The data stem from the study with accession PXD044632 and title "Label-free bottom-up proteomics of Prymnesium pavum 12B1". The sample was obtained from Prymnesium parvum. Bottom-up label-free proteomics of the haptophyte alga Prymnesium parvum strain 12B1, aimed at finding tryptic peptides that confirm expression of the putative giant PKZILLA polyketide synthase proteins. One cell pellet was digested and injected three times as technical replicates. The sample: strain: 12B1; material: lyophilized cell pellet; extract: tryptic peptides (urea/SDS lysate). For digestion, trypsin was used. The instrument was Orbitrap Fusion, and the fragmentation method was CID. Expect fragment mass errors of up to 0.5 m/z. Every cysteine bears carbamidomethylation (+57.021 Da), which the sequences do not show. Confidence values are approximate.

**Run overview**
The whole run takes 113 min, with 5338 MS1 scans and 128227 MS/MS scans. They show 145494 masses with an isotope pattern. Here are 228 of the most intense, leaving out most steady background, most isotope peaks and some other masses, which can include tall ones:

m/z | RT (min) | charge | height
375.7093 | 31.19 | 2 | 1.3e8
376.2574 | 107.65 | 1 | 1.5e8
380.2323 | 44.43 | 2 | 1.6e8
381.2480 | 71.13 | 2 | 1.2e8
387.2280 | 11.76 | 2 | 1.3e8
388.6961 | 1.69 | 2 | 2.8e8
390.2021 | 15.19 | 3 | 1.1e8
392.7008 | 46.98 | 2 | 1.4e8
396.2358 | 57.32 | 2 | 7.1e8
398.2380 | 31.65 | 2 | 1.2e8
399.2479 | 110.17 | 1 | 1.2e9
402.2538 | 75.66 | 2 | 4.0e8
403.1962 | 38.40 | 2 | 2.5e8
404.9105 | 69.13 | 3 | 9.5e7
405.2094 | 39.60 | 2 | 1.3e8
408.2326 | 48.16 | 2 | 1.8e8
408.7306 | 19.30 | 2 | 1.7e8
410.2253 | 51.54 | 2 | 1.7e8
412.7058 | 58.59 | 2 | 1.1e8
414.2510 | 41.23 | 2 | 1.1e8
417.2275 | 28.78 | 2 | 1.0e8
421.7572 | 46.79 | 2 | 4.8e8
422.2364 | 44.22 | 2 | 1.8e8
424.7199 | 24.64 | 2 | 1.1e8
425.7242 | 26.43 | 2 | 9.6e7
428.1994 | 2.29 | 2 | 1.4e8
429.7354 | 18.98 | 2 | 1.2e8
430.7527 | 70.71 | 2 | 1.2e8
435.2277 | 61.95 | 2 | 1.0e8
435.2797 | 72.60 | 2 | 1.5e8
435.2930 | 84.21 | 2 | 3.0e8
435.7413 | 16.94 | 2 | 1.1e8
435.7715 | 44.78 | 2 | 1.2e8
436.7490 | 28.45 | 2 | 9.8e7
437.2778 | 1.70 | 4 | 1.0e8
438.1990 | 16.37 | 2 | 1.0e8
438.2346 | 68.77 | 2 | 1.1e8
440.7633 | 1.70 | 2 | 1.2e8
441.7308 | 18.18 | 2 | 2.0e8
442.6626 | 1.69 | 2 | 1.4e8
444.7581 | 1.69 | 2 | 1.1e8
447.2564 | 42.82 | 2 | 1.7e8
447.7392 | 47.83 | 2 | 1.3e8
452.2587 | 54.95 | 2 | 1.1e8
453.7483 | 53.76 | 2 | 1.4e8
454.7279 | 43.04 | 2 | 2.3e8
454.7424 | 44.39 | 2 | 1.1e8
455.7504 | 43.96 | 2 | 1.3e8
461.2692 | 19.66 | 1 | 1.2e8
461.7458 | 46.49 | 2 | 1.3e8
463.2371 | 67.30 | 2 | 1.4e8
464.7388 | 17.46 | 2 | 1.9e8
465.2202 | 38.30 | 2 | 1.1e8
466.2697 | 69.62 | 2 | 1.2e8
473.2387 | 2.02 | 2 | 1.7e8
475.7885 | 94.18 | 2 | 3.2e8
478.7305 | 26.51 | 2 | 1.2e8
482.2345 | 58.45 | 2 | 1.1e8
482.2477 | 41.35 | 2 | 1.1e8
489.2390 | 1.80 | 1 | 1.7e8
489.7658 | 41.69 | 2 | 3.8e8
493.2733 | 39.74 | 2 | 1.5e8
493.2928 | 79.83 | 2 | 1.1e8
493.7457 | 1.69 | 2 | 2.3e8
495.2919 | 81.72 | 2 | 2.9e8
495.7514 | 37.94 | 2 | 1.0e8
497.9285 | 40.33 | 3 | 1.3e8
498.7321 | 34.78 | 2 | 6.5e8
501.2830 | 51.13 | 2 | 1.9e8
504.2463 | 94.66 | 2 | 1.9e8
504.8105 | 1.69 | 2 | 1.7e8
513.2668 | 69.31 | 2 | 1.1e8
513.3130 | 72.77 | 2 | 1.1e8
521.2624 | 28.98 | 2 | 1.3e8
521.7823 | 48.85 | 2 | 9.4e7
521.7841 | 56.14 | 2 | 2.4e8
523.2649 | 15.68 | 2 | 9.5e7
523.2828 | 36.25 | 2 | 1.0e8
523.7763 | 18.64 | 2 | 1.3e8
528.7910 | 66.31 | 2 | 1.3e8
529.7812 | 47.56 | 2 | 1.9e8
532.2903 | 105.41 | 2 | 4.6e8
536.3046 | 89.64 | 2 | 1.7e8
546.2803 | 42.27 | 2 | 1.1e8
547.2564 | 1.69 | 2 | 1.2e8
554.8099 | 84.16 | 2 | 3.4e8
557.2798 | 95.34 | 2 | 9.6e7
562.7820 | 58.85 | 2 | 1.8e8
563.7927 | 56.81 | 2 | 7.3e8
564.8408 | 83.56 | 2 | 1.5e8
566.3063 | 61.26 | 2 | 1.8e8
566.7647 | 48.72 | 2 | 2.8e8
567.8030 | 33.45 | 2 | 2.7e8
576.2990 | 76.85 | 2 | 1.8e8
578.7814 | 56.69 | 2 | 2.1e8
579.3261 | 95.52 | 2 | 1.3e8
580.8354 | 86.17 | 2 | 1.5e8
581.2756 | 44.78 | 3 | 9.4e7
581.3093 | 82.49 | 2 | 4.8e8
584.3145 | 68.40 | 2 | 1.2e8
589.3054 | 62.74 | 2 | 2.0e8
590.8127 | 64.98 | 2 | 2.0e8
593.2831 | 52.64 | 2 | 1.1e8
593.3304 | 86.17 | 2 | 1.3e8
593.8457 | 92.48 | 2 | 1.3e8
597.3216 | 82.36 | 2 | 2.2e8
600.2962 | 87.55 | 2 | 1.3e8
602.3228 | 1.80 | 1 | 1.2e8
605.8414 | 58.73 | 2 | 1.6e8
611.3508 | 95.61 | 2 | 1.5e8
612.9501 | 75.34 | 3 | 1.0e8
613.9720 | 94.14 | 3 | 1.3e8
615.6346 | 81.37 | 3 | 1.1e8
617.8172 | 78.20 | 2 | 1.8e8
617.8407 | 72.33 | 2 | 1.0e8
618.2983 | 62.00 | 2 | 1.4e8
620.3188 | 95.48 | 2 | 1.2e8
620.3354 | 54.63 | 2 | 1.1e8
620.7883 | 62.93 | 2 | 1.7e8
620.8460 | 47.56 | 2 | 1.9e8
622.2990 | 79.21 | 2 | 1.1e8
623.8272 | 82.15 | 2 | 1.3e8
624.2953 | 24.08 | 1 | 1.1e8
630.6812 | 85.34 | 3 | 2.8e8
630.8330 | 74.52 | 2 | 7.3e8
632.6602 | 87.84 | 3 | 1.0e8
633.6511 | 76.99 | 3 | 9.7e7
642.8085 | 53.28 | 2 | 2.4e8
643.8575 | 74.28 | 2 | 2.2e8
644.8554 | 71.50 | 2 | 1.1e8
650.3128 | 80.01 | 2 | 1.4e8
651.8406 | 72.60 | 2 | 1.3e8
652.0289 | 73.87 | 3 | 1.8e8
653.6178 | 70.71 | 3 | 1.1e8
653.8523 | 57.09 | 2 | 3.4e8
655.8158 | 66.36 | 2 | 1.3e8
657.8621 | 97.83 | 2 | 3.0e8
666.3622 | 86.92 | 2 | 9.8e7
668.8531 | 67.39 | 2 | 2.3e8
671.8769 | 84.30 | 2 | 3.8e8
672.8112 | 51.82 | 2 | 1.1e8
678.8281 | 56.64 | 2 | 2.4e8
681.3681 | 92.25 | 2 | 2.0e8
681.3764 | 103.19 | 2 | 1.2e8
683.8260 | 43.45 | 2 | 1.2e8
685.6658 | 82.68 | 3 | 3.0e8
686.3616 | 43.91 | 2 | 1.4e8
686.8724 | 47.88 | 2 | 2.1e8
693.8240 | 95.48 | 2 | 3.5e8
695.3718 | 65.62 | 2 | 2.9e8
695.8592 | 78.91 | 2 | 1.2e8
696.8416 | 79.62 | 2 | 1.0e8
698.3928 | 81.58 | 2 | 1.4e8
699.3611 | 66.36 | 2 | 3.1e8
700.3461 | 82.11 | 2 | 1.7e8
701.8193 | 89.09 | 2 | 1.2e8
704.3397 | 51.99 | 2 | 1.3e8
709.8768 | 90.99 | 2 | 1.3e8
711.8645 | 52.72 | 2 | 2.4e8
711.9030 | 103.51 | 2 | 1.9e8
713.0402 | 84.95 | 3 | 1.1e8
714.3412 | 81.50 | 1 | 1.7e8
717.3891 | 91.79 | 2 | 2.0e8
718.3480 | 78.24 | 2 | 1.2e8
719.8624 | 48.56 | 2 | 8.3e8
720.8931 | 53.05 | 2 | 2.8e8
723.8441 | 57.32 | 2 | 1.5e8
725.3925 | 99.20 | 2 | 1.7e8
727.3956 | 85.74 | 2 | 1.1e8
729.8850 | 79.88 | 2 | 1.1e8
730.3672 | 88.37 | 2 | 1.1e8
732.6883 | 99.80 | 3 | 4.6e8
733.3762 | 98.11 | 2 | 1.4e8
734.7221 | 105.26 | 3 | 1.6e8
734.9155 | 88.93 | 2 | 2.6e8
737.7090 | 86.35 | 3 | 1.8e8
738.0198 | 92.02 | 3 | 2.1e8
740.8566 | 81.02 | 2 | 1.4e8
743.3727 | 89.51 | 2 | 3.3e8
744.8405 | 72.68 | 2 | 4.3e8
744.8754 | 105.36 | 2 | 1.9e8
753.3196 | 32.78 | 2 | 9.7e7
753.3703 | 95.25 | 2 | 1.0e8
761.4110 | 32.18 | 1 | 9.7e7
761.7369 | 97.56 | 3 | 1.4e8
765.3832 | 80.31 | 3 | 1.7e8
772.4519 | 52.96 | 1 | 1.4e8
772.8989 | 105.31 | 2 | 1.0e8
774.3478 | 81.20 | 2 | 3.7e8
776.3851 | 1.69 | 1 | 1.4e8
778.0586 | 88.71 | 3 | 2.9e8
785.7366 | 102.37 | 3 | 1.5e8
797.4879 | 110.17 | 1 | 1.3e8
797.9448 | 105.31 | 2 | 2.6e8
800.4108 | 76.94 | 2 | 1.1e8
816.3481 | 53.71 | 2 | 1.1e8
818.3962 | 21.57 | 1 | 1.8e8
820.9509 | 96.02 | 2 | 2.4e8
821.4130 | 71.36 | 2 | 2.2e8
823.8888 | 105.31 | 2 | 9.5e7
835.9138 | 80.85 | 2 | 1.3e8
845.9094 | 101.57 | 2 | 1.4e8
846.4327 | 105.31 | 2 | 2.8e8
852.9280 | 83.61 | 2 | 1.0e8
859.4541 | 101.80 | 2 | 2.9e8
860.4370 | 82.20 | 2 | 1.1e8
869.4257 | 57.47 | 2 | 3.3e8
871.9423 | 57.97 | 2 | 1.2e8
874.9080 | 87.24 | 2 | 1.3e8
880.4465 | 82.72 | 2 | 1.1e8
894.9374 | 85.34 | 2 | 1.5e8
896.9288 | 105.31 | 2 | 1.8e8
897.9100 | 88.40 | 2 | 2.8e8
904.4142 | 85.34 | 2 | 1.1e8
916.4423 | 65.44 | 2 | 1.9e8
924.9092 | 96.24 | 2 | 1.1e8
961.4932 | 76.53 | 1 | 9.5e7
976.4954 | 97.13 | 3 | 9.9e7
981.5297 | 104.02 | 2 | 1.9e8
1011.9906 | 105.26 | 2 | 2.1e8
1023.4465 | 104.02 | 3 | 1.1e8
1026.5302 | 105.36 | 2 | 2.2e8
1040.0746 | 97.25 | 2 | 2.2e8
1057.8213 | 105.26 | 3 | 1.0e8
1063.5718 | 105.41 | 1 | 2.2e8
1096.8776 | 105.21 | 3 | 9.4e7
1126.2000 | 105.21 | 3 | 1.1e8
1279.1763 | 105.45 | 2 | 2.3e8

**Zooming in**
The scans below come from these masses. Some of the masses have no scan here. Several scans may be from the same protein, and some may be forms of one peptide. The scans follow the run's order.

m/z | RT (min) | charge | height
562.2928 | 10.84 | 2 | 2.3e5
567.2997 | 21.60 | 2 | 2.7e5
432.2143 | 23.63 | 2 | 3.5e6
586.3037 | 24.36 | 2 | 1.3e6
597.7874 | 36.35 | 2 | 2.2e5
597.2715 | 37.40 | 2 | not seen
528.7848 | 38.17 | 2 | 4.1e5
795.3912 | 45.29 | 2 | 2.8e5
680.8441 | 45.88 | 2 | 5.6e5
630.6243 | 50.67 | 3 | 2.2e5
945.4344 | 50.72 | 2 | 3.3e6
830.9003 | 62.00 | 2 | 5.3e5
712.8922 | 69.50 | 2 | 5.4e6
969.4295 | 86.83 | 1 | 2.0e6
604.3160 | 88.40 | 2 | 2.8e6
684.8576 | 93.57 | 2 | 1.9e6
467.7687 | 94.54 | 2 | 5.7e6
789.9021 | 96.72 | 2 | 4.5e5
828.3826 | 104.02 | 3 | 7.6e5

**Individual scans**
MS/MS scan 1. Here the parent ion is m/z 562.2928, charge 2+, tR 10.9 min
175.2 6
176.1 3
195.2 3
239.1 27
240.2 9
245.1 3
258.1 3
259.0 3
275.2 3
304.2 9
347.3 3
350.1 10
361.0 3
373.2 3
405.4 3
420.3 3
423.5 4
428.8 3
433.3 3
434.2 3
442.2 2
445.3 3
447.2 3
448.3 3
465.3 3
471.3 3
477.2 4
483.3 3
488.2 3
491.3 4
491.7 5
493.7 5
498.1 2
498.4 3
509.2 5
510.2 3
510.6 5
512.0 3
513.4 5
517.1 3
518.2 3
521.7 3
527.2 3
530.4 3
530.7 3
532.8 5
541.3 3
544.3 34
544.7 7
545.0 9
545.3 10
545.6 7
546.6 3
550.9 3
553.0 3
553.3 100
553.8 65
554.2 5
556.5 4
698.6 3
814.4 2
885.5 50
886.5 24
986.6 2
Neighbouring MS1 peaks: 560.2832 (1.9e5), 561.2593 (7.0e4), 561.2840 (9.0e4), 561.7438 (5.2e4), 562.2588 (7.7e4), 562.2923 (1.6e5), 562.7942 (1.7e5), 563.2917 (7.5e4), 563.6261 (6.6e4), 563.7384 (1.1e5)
Fragment matches: no assignments
ID: none found

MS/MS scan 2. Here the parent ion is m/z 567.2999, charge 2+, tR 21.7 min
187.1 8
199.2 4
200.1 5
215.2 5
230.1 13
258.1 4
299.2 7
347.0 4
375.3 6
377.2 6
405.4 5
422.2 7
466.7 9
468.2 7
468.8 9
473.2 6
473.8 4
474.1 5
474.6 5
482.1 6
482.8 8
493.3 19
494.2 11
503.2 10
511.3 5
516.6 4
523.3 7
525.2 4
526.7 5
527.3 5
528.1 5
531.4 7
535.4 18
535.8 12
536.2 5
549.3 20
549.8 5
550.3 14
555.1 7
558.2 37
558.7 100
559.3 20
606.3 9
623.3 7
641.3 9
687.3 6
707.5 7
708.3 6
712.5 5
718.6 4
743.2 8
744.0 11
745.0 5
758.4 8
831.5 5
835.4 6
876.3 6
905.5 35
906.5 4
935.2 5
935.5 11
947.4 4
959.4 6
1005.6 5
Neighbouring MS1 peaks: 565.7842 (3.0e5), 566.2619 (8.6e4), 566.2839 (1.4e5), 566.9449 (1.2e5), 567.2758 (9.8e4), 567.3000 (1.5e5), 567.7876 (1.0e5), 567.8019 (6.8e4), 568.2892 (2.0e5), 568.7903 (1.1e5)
Fragment matches: 422.2 -> y3; 493.3 -> y4; 606.3 -> y5; 707.5 -> y6; 835.4 -> y7; 299.2 -> b3; 641.3 -> b6; 712.5 -> b7; 623.3 -> b6-H2O; 558.2 -> prec-H2O(2+)
ID: AVQQTIAQM[Oxidation]K
P(correct): 99%
Protein: C3H1-type domain-containing protein (AB1Y20_010883, A0AB34IT33)

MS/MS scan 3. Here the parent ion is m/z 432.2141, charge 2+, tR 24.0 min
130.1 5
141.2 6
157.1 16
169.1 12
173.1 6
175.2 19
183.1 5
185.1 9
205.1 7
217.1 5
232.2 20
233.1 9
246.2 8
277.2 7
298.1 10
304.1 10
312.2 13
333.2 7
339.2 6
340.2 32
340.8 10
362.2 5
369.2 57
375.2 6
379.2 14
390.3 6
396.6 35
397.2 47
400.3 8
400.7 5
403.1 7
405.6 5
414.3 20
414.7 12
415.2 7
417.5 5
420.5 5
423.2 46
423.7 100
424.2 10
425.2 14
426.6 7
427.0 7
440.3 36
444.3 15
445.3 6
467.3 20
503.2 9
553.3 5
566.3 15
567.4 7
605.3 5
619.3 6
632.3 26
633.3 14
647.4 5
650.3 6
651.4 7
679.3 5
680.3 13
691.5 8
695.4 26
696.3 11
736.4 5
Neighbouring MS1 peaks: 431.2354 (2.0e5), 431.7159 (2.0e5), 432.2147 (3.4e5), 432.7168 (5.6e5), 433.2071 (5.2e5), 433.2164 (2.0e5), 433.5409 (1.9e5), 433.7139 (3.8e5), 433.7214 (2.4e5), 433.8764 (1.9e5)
Fragment matches: 175.2 -> y1; 304.1 -> y2; 467.3 -> y3; 566.3 -> y4; 695.4 -> y5; 396.6 -> y6(2+); 169.1 -> b2; 298.1 -> b3; 397.2 -> b4; 157.1 -> y1-H2O; 379.2 -> b4-H2O; 141.2 -> a2; 423.7 -> prec-H2O(2+); 567.4 -> y4+i; 696.3 -> y5+i
ID: APEVYER
P(correct): 99%
Protein: G protein-coupled receptor kinase (AB1Y20_007147, A0AB34IWA1)

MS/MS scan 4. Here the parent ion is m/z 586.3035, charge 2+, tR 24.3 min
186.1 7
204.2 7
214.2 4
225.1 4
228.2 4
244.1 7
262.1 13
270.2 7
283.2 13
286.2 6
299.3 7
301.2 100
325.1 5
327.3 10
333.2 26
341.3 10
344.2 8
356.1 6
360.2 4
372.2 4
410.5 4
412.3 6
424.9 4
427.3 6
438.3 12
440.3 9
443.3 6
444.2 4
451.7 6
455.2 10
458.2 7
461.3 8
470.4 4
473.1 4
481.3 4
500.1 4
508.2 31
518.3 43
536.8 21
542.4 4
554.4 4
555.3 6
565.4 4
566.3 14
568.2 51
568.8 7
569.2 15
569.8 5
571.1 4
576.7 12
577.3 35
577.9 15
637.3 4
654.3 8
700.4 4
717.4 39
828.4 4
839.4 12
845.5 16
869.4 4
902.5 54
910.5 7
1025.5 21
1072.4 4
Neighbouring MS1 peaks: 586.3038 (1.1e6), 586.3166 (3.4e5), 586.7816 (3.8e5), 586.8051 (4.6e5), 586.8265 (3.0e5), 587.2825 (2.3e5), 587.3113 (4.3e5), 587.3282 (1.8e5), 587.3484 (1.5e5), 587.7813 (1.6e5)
Fragment matches: 262.1 -> y2; 333.2 -> y3; 461.3 -> y4; 518.3 -> y5; 717.4 -> y7; 845.5 -> y8; 902.5 -> y9; 508.2 -> y10(2+); 536.8 -> y11(2+); 270.2 -> b3; 327.3 -> b4; 455.2 -> b5; 654.3 -> b7; 839.4 -> b9; 910.5 -> b10; 1025.5 -> b11; 244.1 -> y2-H2O; 700.4 -> y7-NH3; 828.4 -> y8-NH3; 438.3 -> b5-NH3; 565.4 -> b6-H2O; 566.3 -> b6-NH3; 637.3 -> b7-NH3; 299.3 -> a4; 427.3 -> a5; 577.3 -> prec-H2O(2+)
ID: VGLGQQAGQADK
P(correct): 99%
Protein: Uncharacterized protein (AB1Y20_018851, A0AB34JPT8)

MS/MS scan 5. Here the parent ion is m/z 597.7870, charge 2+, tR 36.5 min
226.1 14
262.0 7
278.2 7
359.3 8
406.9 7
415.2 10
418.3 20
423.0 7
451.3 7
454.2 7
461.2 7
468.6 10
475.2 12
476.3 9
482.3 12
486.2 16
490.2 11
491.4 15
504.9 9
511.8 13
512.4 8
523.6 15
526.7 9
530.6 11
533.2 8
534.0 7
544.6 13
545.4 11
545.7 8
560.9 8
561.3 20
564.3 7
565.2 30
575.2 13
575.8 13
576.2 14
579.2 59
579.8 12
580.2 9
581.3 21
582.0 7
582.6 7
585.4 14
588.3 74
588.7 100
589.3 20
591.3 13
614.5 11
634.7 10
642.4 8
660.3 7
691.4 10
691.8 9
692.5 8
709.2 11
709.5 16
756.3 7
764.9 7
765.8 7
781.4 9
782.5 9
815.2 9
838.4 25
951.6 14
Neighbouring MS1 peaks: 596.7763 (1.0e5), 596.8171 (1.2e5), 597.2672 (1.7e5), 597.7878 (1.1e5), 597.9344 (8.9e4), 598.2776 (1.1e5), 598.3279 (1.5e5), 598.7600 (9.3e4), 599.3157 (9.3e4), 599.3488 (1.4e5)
Fragment matches: 418.3 -> y3; 581.3 -> y4; 709.5 -> y5; 838.4 -> y6; 951.6 -> y7; 526.7 -> y8(2+); 486.2 -> b5; 614.5 -> b6; 564.3 -> y4-NH3; 691.4 -> y5-H2O; 226.1 -> b3-H2O; 588.7 -> prec-H2O(2+)
ID: AATLEQYNER
P(correct): 99%
Protein: CRAL-TRIO domain-containing protein (AB1Y20_015702, A0AB34JZ80)

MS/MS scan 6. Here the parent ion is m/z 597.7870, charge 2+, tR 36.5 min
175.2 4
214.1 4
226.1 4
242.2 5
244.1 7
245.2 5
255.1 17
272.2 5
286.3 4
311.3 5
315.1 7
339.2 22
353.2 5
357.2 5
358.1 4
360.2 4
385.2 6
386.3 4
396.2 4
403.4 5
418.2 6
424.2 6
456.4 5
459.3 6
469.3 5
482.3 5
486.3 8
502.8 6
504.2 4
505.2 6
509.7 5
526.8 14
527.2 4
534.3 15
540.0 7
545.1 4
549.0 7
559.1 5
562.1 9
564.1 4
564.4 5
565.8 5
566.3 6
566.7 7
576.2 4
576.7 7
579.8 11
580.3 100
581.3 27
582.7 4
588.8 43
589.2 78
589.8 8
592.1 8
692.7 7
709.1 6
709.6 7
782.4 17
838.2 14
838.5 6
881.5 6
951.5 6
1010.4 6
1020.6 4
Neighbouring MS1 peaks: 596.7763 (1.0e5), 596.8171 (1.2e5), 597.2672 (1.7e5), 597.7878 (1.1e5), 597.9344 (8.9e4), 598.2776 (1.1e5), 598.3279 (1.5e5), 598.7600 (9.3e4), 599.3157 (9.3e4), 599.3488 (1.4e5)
The same precursor as scan 5 and at about the same time. Shared peaks include scan 5's b5, y3, y4, y6, y7 and y8(2+).
Fragment matches: 175.2 -> y1; 418.2 -> y3; 581.3 -> y4; 838.2 -> y6; 951.5 -> y7; 526.8 -> y8(2+); 244.1 -> b3; 486.3 -> b5; 1020.6 -> b9; 286.3 -> y2-H2O; 564.4 -> y4-NH3; 226.1 -> b3-H2O; 339.2 -> b4-H2O; 589.2 -> prec-H2O(2+)
ID: AATLEQYNER
P(correct): 99%
Protein: CRAL-TRIO domain-containing protein (AB1Y20_015702, A0AB34JZ80)

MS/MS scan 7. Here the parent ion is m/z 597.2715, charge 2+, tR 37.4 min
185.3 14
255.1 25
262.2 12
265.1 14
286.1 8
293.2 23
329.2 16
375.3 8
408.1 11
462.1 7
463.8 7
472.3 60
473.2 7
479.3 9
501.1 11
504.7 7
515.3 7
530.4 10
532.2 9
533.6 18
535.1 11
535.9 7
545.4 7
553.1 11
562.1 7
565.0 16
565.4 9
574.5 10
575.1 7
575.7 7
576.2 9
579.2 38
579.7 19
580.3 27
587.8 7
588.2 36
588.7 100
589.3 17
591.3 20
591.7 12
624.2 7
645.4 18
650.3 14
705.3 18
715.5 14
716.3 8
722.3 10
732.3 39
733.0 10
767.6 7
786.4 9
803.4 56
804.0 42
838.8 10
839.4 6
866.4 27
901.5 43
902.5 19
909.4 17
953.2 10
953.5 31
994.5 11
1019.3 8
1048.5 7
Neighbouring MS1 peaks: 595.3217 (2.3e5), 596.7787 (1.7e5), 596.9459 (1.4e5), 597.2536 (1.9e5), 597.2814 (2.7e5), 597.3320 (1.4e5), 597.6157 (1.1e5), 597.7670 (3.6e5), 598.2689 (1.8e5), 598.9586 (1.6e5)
Fragment matches: 375.3 -> y3; 472.3 -> y4; 715.5 -> y6; 786.4 -> y7; 901.5 -> y8; 293.2 -> b2; 408.1 -> b3; 479.3 -> b4; 722.3 -> b6; 575.1 -> b5-H2O; 576.2 -> b5-NH3; 705.3 -> b6-NH3; 265.1 -> a2; 588.7 -> prec-H2O(2+); 473.2 -> y4+i; 716.3 -> y6+i; 902.5 -> y8+i
ID: YEDANEPSIR
P(correct): 99%
Protein: THO complex subunit 2 (AB1Y20_019144, A0AB34JRK9)

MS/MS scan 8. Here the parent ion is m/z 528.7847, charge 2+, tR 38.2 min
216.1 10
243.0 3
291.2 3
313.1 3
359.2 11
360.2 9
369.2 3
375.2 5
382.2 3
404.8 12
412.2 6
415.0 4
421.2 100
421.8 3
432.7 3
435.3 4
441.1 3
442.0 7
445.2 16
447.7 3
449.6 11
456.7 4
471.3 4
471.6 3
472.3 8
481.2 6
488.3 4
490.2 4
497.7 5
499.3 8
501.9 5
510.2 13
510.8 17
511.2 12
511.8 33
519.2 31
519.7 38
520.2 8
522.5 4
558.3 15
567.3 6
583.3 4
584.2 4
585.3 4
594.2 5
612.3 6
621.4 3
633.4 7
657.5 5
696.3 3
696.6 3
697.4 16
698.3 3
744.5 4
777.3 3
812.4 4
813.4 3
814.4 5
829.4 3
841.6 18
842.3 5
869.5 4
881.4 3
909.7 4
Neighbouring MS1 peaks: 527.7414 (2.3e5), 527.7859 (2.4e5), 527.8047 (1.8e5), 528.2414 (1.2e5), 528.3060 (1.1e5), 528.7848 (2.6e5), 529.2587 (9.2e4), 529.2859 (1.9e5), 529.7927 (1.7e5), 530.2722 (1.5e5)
Fragment matches: 445.2 -> y5; 558.3 -> y6; 657.5 -> y7; 744.5 -> y8; 841.6 -> y9; 421.2 -> y9(2+); 216.1 -> b3; 313.1 -> b4; 499.3 -> b6; 612.3 -> b7; 382.2 -> b5-H2O; 481.2 -> b6-H2O; 594.2 -> b7-H2O; 471.3 -> a6; 519.7 -> prec-H2O(2+)
ID: SGAPSVLPSGGK
P(correct): 99%
Protein: Protein kinase domain-containing protein (AB1Y20_017564, A0AB34JPQ0)

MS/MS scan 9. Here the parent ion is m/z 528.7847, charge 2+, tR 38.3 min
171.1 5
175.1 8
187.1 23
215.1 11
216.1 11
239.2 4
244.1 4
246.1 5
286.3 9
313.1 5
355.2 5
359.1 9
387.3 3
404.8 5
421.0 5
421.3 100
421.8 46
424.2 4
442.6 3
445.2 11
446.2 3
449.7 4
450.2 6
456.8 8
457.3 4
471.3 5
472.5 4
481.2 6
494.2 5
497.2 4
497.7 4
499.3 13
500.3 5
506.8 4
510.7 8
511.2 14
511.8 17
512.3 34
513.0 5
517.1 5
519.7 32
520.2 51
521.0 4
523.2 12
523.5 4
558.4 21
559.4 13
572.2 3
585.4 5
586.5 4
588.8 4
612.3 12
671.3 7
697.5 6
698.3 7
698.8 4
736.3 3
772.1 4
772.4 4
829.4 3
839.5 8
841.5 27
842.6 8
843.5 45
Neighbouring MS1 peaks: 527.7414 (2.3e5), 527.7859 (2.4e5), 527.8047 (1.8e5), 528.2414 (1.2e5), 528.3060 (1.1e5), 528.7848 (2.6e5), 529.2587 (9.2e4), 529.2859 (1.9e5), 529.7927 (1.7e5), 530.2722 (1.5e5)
The same precursor as scan 8 and at about the same time. The peaks in common include scan 8's b3, b4, b6, b7, y5, y6, y9 and y9(2+).
Fragment matches: 445.2 -> y5; 558.4 -> y6; 841.5 -> y9; 421.3 -> y9(2+); 456.8 -> y10(2+); 216.1 -> b3; 313.1 -> b4; 499.3 -> b6; 612.3 -> b7; 187.1 -> y2-NH3; 244.1 -> y3-NH3; 481.2 -> b6-H2O; 471.3 -> a6; 520.2 -> prec-H2O(2+); 446.2 -> y5+i; 500.3 -> b6+i; 842.6 -> y9+i
ID: SGAPSVLPSGGK
P(correct): 90%
Protein: Protein kinase domain-containing protein (AB1Y20_017564, A0AB34JPQ0)

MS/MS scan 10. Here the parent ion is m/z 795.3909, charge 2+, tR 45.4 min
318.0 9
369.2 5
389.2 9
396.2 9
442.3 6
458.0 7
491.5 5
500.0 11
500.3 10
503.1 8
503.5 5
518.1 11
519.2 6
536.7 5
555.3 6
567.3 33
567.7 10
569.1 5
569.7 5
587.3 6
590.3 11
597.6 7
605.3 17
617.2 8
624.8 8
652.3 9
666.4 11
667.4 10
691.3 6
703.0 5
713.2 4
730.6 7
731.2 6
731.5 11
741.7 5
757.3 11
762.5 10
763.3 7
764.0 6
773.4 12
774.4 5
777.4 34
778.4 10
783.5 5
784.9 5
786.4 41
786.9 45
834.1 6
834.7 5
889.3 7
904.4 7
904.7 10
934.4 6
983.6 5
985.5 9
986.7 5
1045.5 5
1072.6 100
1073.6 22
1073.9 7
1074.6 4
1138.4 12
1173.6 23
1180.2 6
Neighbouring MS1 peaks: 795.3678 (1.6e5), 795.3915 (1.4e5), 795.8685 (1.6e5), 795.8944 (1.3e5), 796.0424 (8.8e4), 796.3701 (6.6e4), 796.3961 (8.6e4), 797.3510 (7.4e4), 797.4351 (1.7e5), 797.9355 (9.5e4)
Fragment matches: 590.3 -> y6; 691.3 -> y7; 762.5 -> y8; 904.7 -> y10; 1072.6 -> y12; 1173.6 -> y13; 318.0 -> b3; 518.1 -> b5; 757.3 -> b8; 500.3 -> b5-H2O; 389.2 -> a4 or y4-NH3; 786.4 -> prec-H2O(2+); 1073.6 -> y12+i
ID: MADVTPAAAATSPSATK
P(correct): 99%
Protein: Protein kinase domain-containing protein (AB1Y20_017564, A0AB34JPQ0)

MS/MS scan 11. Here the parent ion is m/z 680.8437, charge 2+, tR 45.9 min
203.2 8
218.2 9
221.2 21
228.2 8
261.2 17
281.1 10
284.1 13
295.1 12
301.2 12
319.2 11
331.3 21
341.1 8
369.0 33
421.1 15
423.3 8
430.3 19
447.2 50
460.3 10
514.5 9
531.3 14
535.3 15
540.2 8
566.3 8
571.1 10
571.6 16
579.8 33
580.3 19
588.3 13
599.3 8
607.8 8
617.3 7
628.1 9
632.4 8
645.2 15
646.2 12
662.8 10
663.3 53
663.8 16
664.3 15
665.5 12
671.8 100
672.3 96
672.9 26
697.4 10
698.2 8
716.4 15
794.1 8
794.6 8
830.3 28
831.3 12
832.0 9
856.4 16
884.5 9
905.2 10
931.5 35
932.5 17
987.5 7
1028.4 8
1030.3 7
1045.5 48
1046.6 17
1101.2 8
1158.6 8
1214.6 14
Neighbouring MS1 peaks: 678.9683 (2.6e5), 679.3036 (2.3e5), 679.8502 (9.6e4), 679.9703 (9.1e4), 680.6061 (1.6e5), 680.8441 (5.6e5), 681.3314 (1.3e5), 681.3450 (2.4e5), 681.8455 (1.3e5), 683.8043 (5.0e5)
Fragment matches: 218.2 -> y2; 331.3 -> y3; 460.3 -> y4; 588.3 -> y5; 716.4 -> y6; 830.3 -> y7; 931.5 -> y8; 1045.5 -> y9; 1158.6 -> y10; 579.8 -> y10(2+); 203.2 -> b2; 430.3 -> b4; 531.3 -> b5; 1030.3 -> b9; 1214.6 -> b11; 1028.4 -> y9-NH3; 884.5 -> b8-NH3; 617.3 -> a6; 671.8 -> prec-H2O(2+); 831.3 -> y7+i; 932.5 -> y8+i; 1046.6 -> y9+i
ID: AMLNTNQQELAK
P(correct): 99%
Protein: THO complex subunit 2 (AB1Y20_019144, A0AB34JRK9)

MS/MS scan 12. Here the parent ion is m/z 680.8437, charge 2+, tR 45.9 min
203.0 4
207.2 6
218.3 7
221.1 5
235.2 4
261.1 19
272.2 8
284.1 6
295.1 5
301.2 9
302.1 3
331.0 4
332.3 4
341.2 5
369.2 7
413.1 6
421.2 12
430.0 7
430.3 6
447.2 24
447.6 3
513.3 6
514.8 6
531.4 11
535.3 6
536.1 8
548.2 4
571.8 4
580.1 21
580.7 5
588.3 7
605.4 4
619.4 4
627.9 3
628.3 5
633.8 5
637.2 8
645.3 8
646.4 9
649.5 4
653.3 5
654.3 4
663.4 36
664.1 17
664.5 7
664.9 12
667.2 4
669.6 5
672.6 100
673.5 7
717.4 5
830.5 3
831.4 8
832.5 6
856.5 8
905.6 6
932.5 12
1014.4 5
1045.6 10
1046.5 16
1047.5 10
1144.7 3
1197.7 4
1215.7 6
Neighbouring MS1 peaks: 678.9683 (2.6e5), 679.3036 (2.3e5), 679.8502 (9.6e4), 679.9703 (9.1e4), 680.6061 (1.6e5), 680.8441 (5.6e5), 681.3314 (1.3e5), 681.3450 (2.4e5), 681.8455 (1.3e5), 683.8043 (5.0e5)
Same precursor as scan 11 and at about the same time. The peaks in common include that scan's b4, b5, y2, y5, y7, y9 and y10(2+).
Fragment matches: 218.3 -> y2; 588.3 -> y5; 830.5 -> y7; 1045.6 -> y9; 580.1 -> y10(2+); 430.3 -> b4; 531.4 -> b5; 645.3 -> b6; 413.1 -> b4-NH3; 513.3 -> b5-H2O; 628.3 -> b6-NH3; 1197.7 -> b11-NH3
ID: AMLNTNQQELAK
P(correct): 99%
Protein: THO complex subunit 2 (AB1Y20_019144, A0AB34JRK9)

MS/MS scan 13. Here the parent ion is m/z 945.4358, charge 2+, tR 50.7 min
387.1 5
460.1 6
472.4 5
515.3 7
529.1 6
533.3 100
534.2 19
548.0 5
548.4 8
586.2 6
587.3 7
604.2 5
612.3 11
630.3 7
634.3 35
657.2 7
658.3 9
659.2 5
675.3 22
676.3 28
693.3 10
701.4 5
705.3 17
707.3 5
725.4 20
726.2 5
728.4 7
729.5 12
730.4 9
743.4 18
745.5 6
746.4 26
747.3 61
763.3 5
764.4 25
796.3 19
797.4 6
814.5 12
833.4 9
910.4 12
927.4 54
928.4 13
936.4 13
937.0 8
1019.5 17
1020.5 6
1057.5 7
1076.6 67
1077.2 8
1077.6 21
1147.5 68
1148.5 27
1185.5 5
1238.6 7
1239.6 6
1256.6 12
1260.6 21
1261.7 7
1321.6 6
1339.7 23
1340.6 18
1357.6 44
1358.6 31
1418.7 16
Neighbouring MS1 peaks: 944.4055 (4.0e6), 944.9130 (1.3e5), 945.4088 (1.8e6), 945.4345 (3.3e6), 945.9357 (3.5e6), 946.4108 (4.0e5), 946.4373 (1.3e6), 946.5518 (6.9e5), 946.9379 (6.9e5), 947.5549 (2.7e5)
Fragment matches: 533.3 -> y5; 634.3 -> y6; 705.3 -> y7; 833.4 -> y8; 1019.5 -> y10; 1076.6 -> y11; 1147.5 -> y12; 1260.6 -> y13; 1418.7 -> y15; 472.4 -> b5; 630.3 -> b7; 743.4 -> b8; 814.5 -> b9; 1057.5 -> b12; 1185.5 -> b13; 1256.6 -> b14; 1357.6 -> b15; 515.3 -> y5-H2O; 612.3 -> b7-H2O; 725.4 -> b8-H2O; 796.3 -> b9-H2O; 910.4 -> b11-H2O; 1238.6 -> b14-H2O; 1339.7 -> b15-H2O; 936.4 -> prec-H2O(2+); 534.2 -> y5+i; 726.2 -> b8-H2O+i; 1020.5 -> y10+i; 1148.5 -> y12+i; 1261.7 -> y13+i; 1358.6 -> b15+i
ID: GIADDGTIAGGEQATPSSDK
P(correct): 99%
Protein: G protein-coupled receptor kinase (AB1Y20_007147, A0AB34IWA1)

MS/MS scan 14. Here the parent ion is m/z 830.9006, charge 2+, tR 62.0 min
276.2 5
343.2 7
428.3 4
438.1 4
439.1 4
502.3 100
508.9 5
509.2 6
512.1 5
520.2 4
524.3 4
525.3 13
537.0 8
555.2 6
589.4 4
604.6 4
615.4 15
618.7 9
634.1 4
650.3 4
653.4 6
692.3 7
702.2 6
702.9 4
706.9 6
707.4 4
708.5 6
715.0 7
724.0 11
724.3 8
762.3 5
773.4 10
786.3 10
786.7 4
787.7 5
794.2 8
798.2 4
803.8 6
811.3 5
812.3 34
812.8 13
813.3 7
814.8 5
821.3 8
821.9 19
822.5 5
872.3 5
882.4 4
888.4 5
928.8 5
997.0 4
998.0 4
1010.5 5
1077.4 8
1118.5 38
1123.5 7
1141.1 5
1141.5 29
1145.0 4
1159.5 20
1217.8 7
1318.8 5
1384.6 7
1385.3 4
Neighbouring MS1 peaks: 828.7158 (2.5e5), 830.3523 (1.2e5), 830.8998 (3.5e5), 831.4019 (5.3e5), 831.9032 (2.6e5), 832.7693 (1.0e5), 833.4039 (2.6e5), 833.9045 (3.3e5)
Fragment matches: 502.3 -> y4; 615.4 -> y5; 1118.5 -> y10; 1318.8 -> y12; 724.0 -> y13(2+); 343.2 -> b3; 1159.5 -> b11; 525.3 -> b5-H2O; 1141.5 -> b11-H2O; 773.4 -> y7 or b7; 821.9 -> prec-H2O(2+)
ID: TIQTVDDDASLPTER
P(correct): 99%
Protein: THO complex subunit 2 (AB1Y20_019144, A0AB34JRK9)

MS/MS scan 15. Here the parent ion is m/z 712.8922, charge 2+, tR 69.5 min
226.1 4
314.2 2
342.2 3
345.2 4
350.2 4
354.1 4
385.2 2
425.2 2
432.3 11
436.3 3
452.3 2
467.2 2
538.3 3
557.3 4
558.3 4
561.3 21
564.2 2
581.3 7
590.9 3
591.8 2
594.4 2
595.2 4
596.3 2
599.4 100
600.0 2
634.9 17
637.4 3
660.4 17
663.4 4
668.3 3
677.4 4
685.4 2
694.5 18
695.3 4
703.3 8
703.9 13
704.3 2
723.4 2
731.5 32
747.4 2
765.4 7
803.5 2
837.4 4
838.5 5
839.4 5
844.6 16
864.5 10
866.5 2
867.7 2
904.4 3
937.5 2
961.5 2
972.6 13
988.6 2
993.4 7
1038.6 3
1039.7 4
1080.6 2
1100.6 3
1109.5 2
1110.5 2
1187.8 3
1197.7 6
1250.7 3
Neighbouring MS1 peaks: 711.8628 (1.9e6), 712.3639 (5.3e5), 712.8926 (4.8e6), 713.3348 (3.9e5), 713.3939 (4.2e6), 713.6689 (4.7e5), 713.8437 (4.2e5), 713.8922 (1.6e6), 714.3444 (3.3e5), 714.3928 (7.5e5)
Fragment matches: 345.2 -> y3; 432.3 -> y4; 561.3 -> y5; 660.4 -> y6; 731.5 -> y7; 844.6 -> y8; 972.6 -> y9; 1100.6 -> y10; 1197.7 -> y11; 599.4 -> y11(2+); 634.9 -> y12(2+); 663.4 -> y13(2+); 581.3 -> b6; 694.5 -> b7; 765.4 -> b8; 864.5 -> b9; 993.4 -> b10; 1080.6 -> b11; 436.3 -> b5-NH3; 564.2 -> b6-NH3; 677.4 -> b7-NH3; 747.4 -> b8-H2O; 703.9 -> prec-H2O(2+); 695.3 -> b7+i
ID: VGAPQQLAVESGLR
P(correct): 99%
Protein: G protein-coupled receptor kinase (AB1Y20_007147, A0AB34IWA1)

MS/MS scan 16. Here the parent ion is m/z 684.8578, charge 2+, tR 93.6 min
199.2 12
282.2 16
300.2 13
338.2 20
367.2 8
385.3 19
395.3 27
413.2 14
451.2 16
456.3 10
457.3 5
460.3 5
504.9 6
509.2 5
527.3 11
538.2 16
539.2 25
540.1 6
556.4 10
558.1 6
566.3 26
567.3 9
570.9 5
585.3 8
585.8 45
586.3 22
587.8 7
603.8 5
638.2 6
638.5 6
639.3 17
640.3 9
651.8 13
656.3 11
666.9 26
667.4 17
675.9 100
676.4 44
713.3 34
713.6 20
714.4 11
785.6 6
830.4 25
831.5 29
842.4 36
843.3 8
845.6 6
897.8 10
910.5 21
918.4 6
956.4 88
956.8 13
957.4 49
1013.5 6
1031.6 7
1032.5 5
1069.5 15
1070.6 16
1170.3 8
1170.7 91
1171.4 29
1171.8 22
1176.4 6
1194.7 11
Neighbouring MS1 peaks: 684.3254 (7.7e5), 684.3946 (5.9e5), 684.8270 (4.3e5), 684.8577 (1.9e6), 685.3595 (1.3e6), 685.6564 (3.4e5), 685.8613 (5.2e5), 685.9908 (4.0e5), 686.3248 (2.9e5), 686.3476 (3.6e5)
Fragment matches: 338.2 -> y2; 451.2 -> y3; 566.3 -> y4; 713.3 -> y5; 842.4 -> y6; 956.4 -> y7; 1069.5 -> y8; 1170.7 -> y9; 585.8 -> y9(2+); 199.2 -> b2; 300.2 -> b3; 413.2 -> b4; 527.3 -> b5; 656.3 -> b6; 918.4 -> b8; 1031.6 -> b9; 1194.7 -> b10; 282.2 -> b3-H2O; 395.3 -> b4-H2O; 509.2 -> b5-H2O; 638.5 -> b6-H2O; 639.3 -> b6-NH3; 785.6 -> b7-H2O; 1013.5 -> b9-H2O; 1176.4 -> b10-H2O; 385.3 -> a4; 675.9 -> prec-H2O(2+); 567.3 -> y4+i; 640.3 -> b6-NH3+i; 843.3 -> y6+i; 1032.5 -> b9+i
ID: VVTINEFDLYR
P(correct): 99%
Protein: G protein-coupled receptor kinase (AB1Y20_007147, A0AB34IWA1)

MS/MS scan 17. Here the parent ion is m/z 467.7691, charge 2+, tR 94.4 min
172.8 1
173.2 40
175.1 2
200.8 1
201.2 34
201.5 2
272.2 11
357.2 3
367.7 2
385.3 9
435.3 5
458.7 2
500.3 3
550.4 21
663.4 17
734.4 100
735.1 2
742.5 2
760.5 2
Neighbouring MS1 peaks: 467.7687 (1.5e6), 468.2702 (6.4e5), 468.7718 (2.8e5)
Fragment matches: 175.1 -> y1; 435.3 -> y3; 550.4 -> y4; 663.4 -> y5; 734.4 -> y6; 367.7 -> y6(2+); 201.2 -> b2; 272.2 -> b3; 385.3 -> b4; 500.3 -> b5; 760.5 -> b7; 742.5 -> b7-H2O; 173.2 -> a2; 357.2 -> a4; 458.7 -> prec-H2O(2+)
ID: SIALDFLR
P(correct): 99%
Protein: G protein-coupled receptor kinase (AB1Y20_007147, A0AB34IWA1)

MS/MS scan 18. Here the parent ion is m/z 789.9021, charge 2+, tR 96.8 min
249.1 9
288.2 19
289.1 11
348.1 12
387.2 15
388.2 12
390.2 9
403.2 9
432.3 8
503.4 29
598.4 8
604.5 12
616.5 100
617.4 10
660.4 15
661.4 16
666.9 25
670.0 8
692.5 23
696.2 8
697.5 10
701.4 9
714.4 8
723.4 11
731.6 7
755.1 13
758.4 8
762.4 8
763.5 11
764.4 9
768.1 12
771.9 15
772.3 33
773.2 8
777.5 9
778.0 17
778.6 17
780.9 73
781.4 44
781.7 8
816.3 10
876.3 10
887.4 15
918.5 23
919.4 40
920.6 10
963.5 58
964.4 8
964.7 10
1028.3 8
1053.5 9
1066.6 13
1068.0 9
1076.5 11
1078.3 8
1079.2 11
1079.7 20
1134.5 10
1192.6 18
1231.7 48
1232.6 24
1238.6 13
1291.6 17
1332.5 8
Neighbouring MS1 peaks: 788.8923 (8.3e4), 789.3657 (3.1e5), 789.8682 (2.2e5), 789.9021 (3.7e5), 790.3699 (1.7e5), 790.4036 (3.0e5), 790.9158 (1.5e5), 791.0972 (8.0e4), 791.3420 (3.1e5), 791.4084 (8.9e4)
Fragment matches: 432.3 -> y4; 692.5 -> y6; 763.5 -> y7; 876.3 -> y8; 503.4 -> y9(2+); 1134.5 -> y10; 1231.7 -> y11; 616.5 -> y11(2+); 1332.5 -> y12; 666.9 -> y12(2+); 348.1 -> b3; 816.3 -> b7; 887.4 -> b8; 731.6 -> y13-H2O(2+); 780.9 -> prec-H2O(2+); 1232.6 -> y11+i
ID: VFTPEEIAPYIGDK
P(correct): 99%
Protein: Cytochrome b5 heme-binding domain-containing protein (AB1Y20_013967, A0AB34IEQ1)

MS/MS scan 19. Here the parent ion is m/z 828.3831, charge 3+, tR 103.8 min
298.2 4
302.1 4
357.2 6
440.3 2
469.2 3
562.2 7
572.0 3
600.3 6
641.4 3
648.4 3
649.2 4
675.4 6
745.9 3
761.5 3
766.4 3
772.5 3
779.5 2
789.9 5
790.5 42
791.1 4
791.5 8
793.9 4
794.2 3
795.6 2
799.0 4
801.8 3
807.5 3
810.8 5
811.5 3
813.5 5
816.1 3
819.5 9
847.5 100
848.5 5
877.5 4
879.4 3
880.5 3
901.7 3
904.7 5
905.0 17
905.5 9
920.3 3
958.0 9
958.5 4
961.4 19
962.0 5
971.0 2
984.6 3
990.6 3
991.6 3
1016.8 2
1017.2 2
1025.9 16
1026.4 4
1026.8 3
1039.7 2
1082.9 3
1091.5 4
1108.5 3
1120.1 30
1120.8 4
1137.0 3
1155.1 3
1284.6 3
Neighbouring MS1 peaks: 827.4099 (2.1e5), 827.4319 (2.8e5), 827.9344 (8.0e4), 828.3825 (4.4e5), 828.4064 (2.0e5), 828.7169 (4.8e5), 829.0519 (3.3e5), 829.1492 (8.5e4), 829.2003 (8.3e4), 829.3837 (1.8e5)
Fragment matches: 799.0 -> y13(2+); 847.5 -> y14(2+); 905.0 -> y15(2+); 961.4 -> y16(2+); 1025.9 -> y17(2+); 1091.5 -> y18(2+); 1120.1 -> y19(2+); 302.1 -> b3; 562.2 -> b5; 675.4 -> b6; 790.5 -> b7; 984.6 -> b9; 1155.1 -> b20(2+); 469.2 -> y4-H2O; 761.5 -> y6-H2O
ID: LMGMELDPPFESDLEYEKPSR
P(correct): 99%
Protein: G protein-coupled receptor kinase (AB1Y20_007147, A0AB34IWA1)

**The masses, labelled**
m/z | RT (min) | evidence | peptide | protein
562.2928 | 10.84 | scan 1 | no label | -
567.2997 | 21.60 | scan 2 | AVQQTIAQM[Oxidation]K | C3H1-type domain-containing protein (A0AB34IT33)
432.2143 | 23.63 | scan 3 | APEVYER | G protein-coupled receptor kinase (A0AB34IWA1)
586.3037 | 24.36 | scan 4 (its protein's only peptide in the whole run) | VGLGQQAGQADK | Uncharacterized protein (A0AB34JPT8) (rests on one peptide)
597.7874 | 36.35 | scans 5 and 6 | AATLEQYNER | CRAL-TRIO domain-containing protein (A0AB34JZ80)
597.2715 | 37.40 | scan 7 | YEDANEPSIR | THO complex subunit 2 (A0AB34JRK9)
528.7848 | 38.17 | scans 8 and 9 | SGAPSVLPSGGK | Protein kinase domain-containing protein (A0AB34JPQ0)
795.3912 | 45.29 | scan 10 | MADVTPAAAATSPSATK | Protein kinase domain-containing protein (A0AB34JPQ0)
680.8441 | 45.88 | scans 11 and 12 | AMLNTNQQELAK | THO complex subunit 2 (A0AB34JRK9)
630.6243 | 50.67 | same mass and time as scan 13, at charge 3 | GIADDGTIAGGEQATPSSDK | G protein-coupled receptor kinase (A0AB34IWA1)
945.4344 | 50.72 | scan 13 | GIADDGTIAGGEQATPSSDK | G protein-coupled receptor kinase (A0AB34IWA1)
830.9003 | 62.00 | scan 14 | TIQTVDDDASLPTER | THO complex subunit 2 (A0AB34JRK9)
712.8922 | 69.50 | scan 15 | VGAPQQLAVESGLR | G protein-coupled receptor kinase (A0AB34IWA1)
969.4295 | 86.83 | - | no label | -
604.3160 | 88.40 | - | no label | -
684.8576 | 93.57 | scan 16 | VVTINEFDLYR | G protein-coupled receptor kinase (A0AB34IWA1)
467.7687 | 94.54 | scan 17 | SIALDFLR | G protein-coupled receptor kinase (A0AB34IWA1)
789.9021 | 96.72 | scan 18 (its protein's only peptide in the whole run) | VFTPEEIAPYIGDK | Cytochrome b5 heme-binding domain-containing protein (A0AB34IEQ1) (rests on one peptide)
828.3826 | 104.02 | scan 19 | LMGMELDPPFESDLEYEKPSR | G protein-coupled receptor kinase (A0AB34IWA1)

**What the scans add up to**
- Scans 3, 13, 15, 16, 17 and 19: 6 peptides of G protein-coupled receptor kinase (AB1Y20_007147, A0AB34IWA1). These scans cover residues 74-87, 142-152, 294-313, 336-342, 396-403 and 437-457 of its 526 residues.
- Scans 7, 11, 12 and 14: 3 peptides of THO complex subunit 2 (AB1Y20_019144, A0AB34JRK9). These scans cover residues 765-774, 870-881 and 1154-1168 of its 1184 residues.
- Scans 8, 9 and 10: 2 peptides of Protein kinase domain-containing protein (AB1Y20_017564, A0AB34JPQ0). These scans cover residues 171-187 and 189-200 of its 731 residues.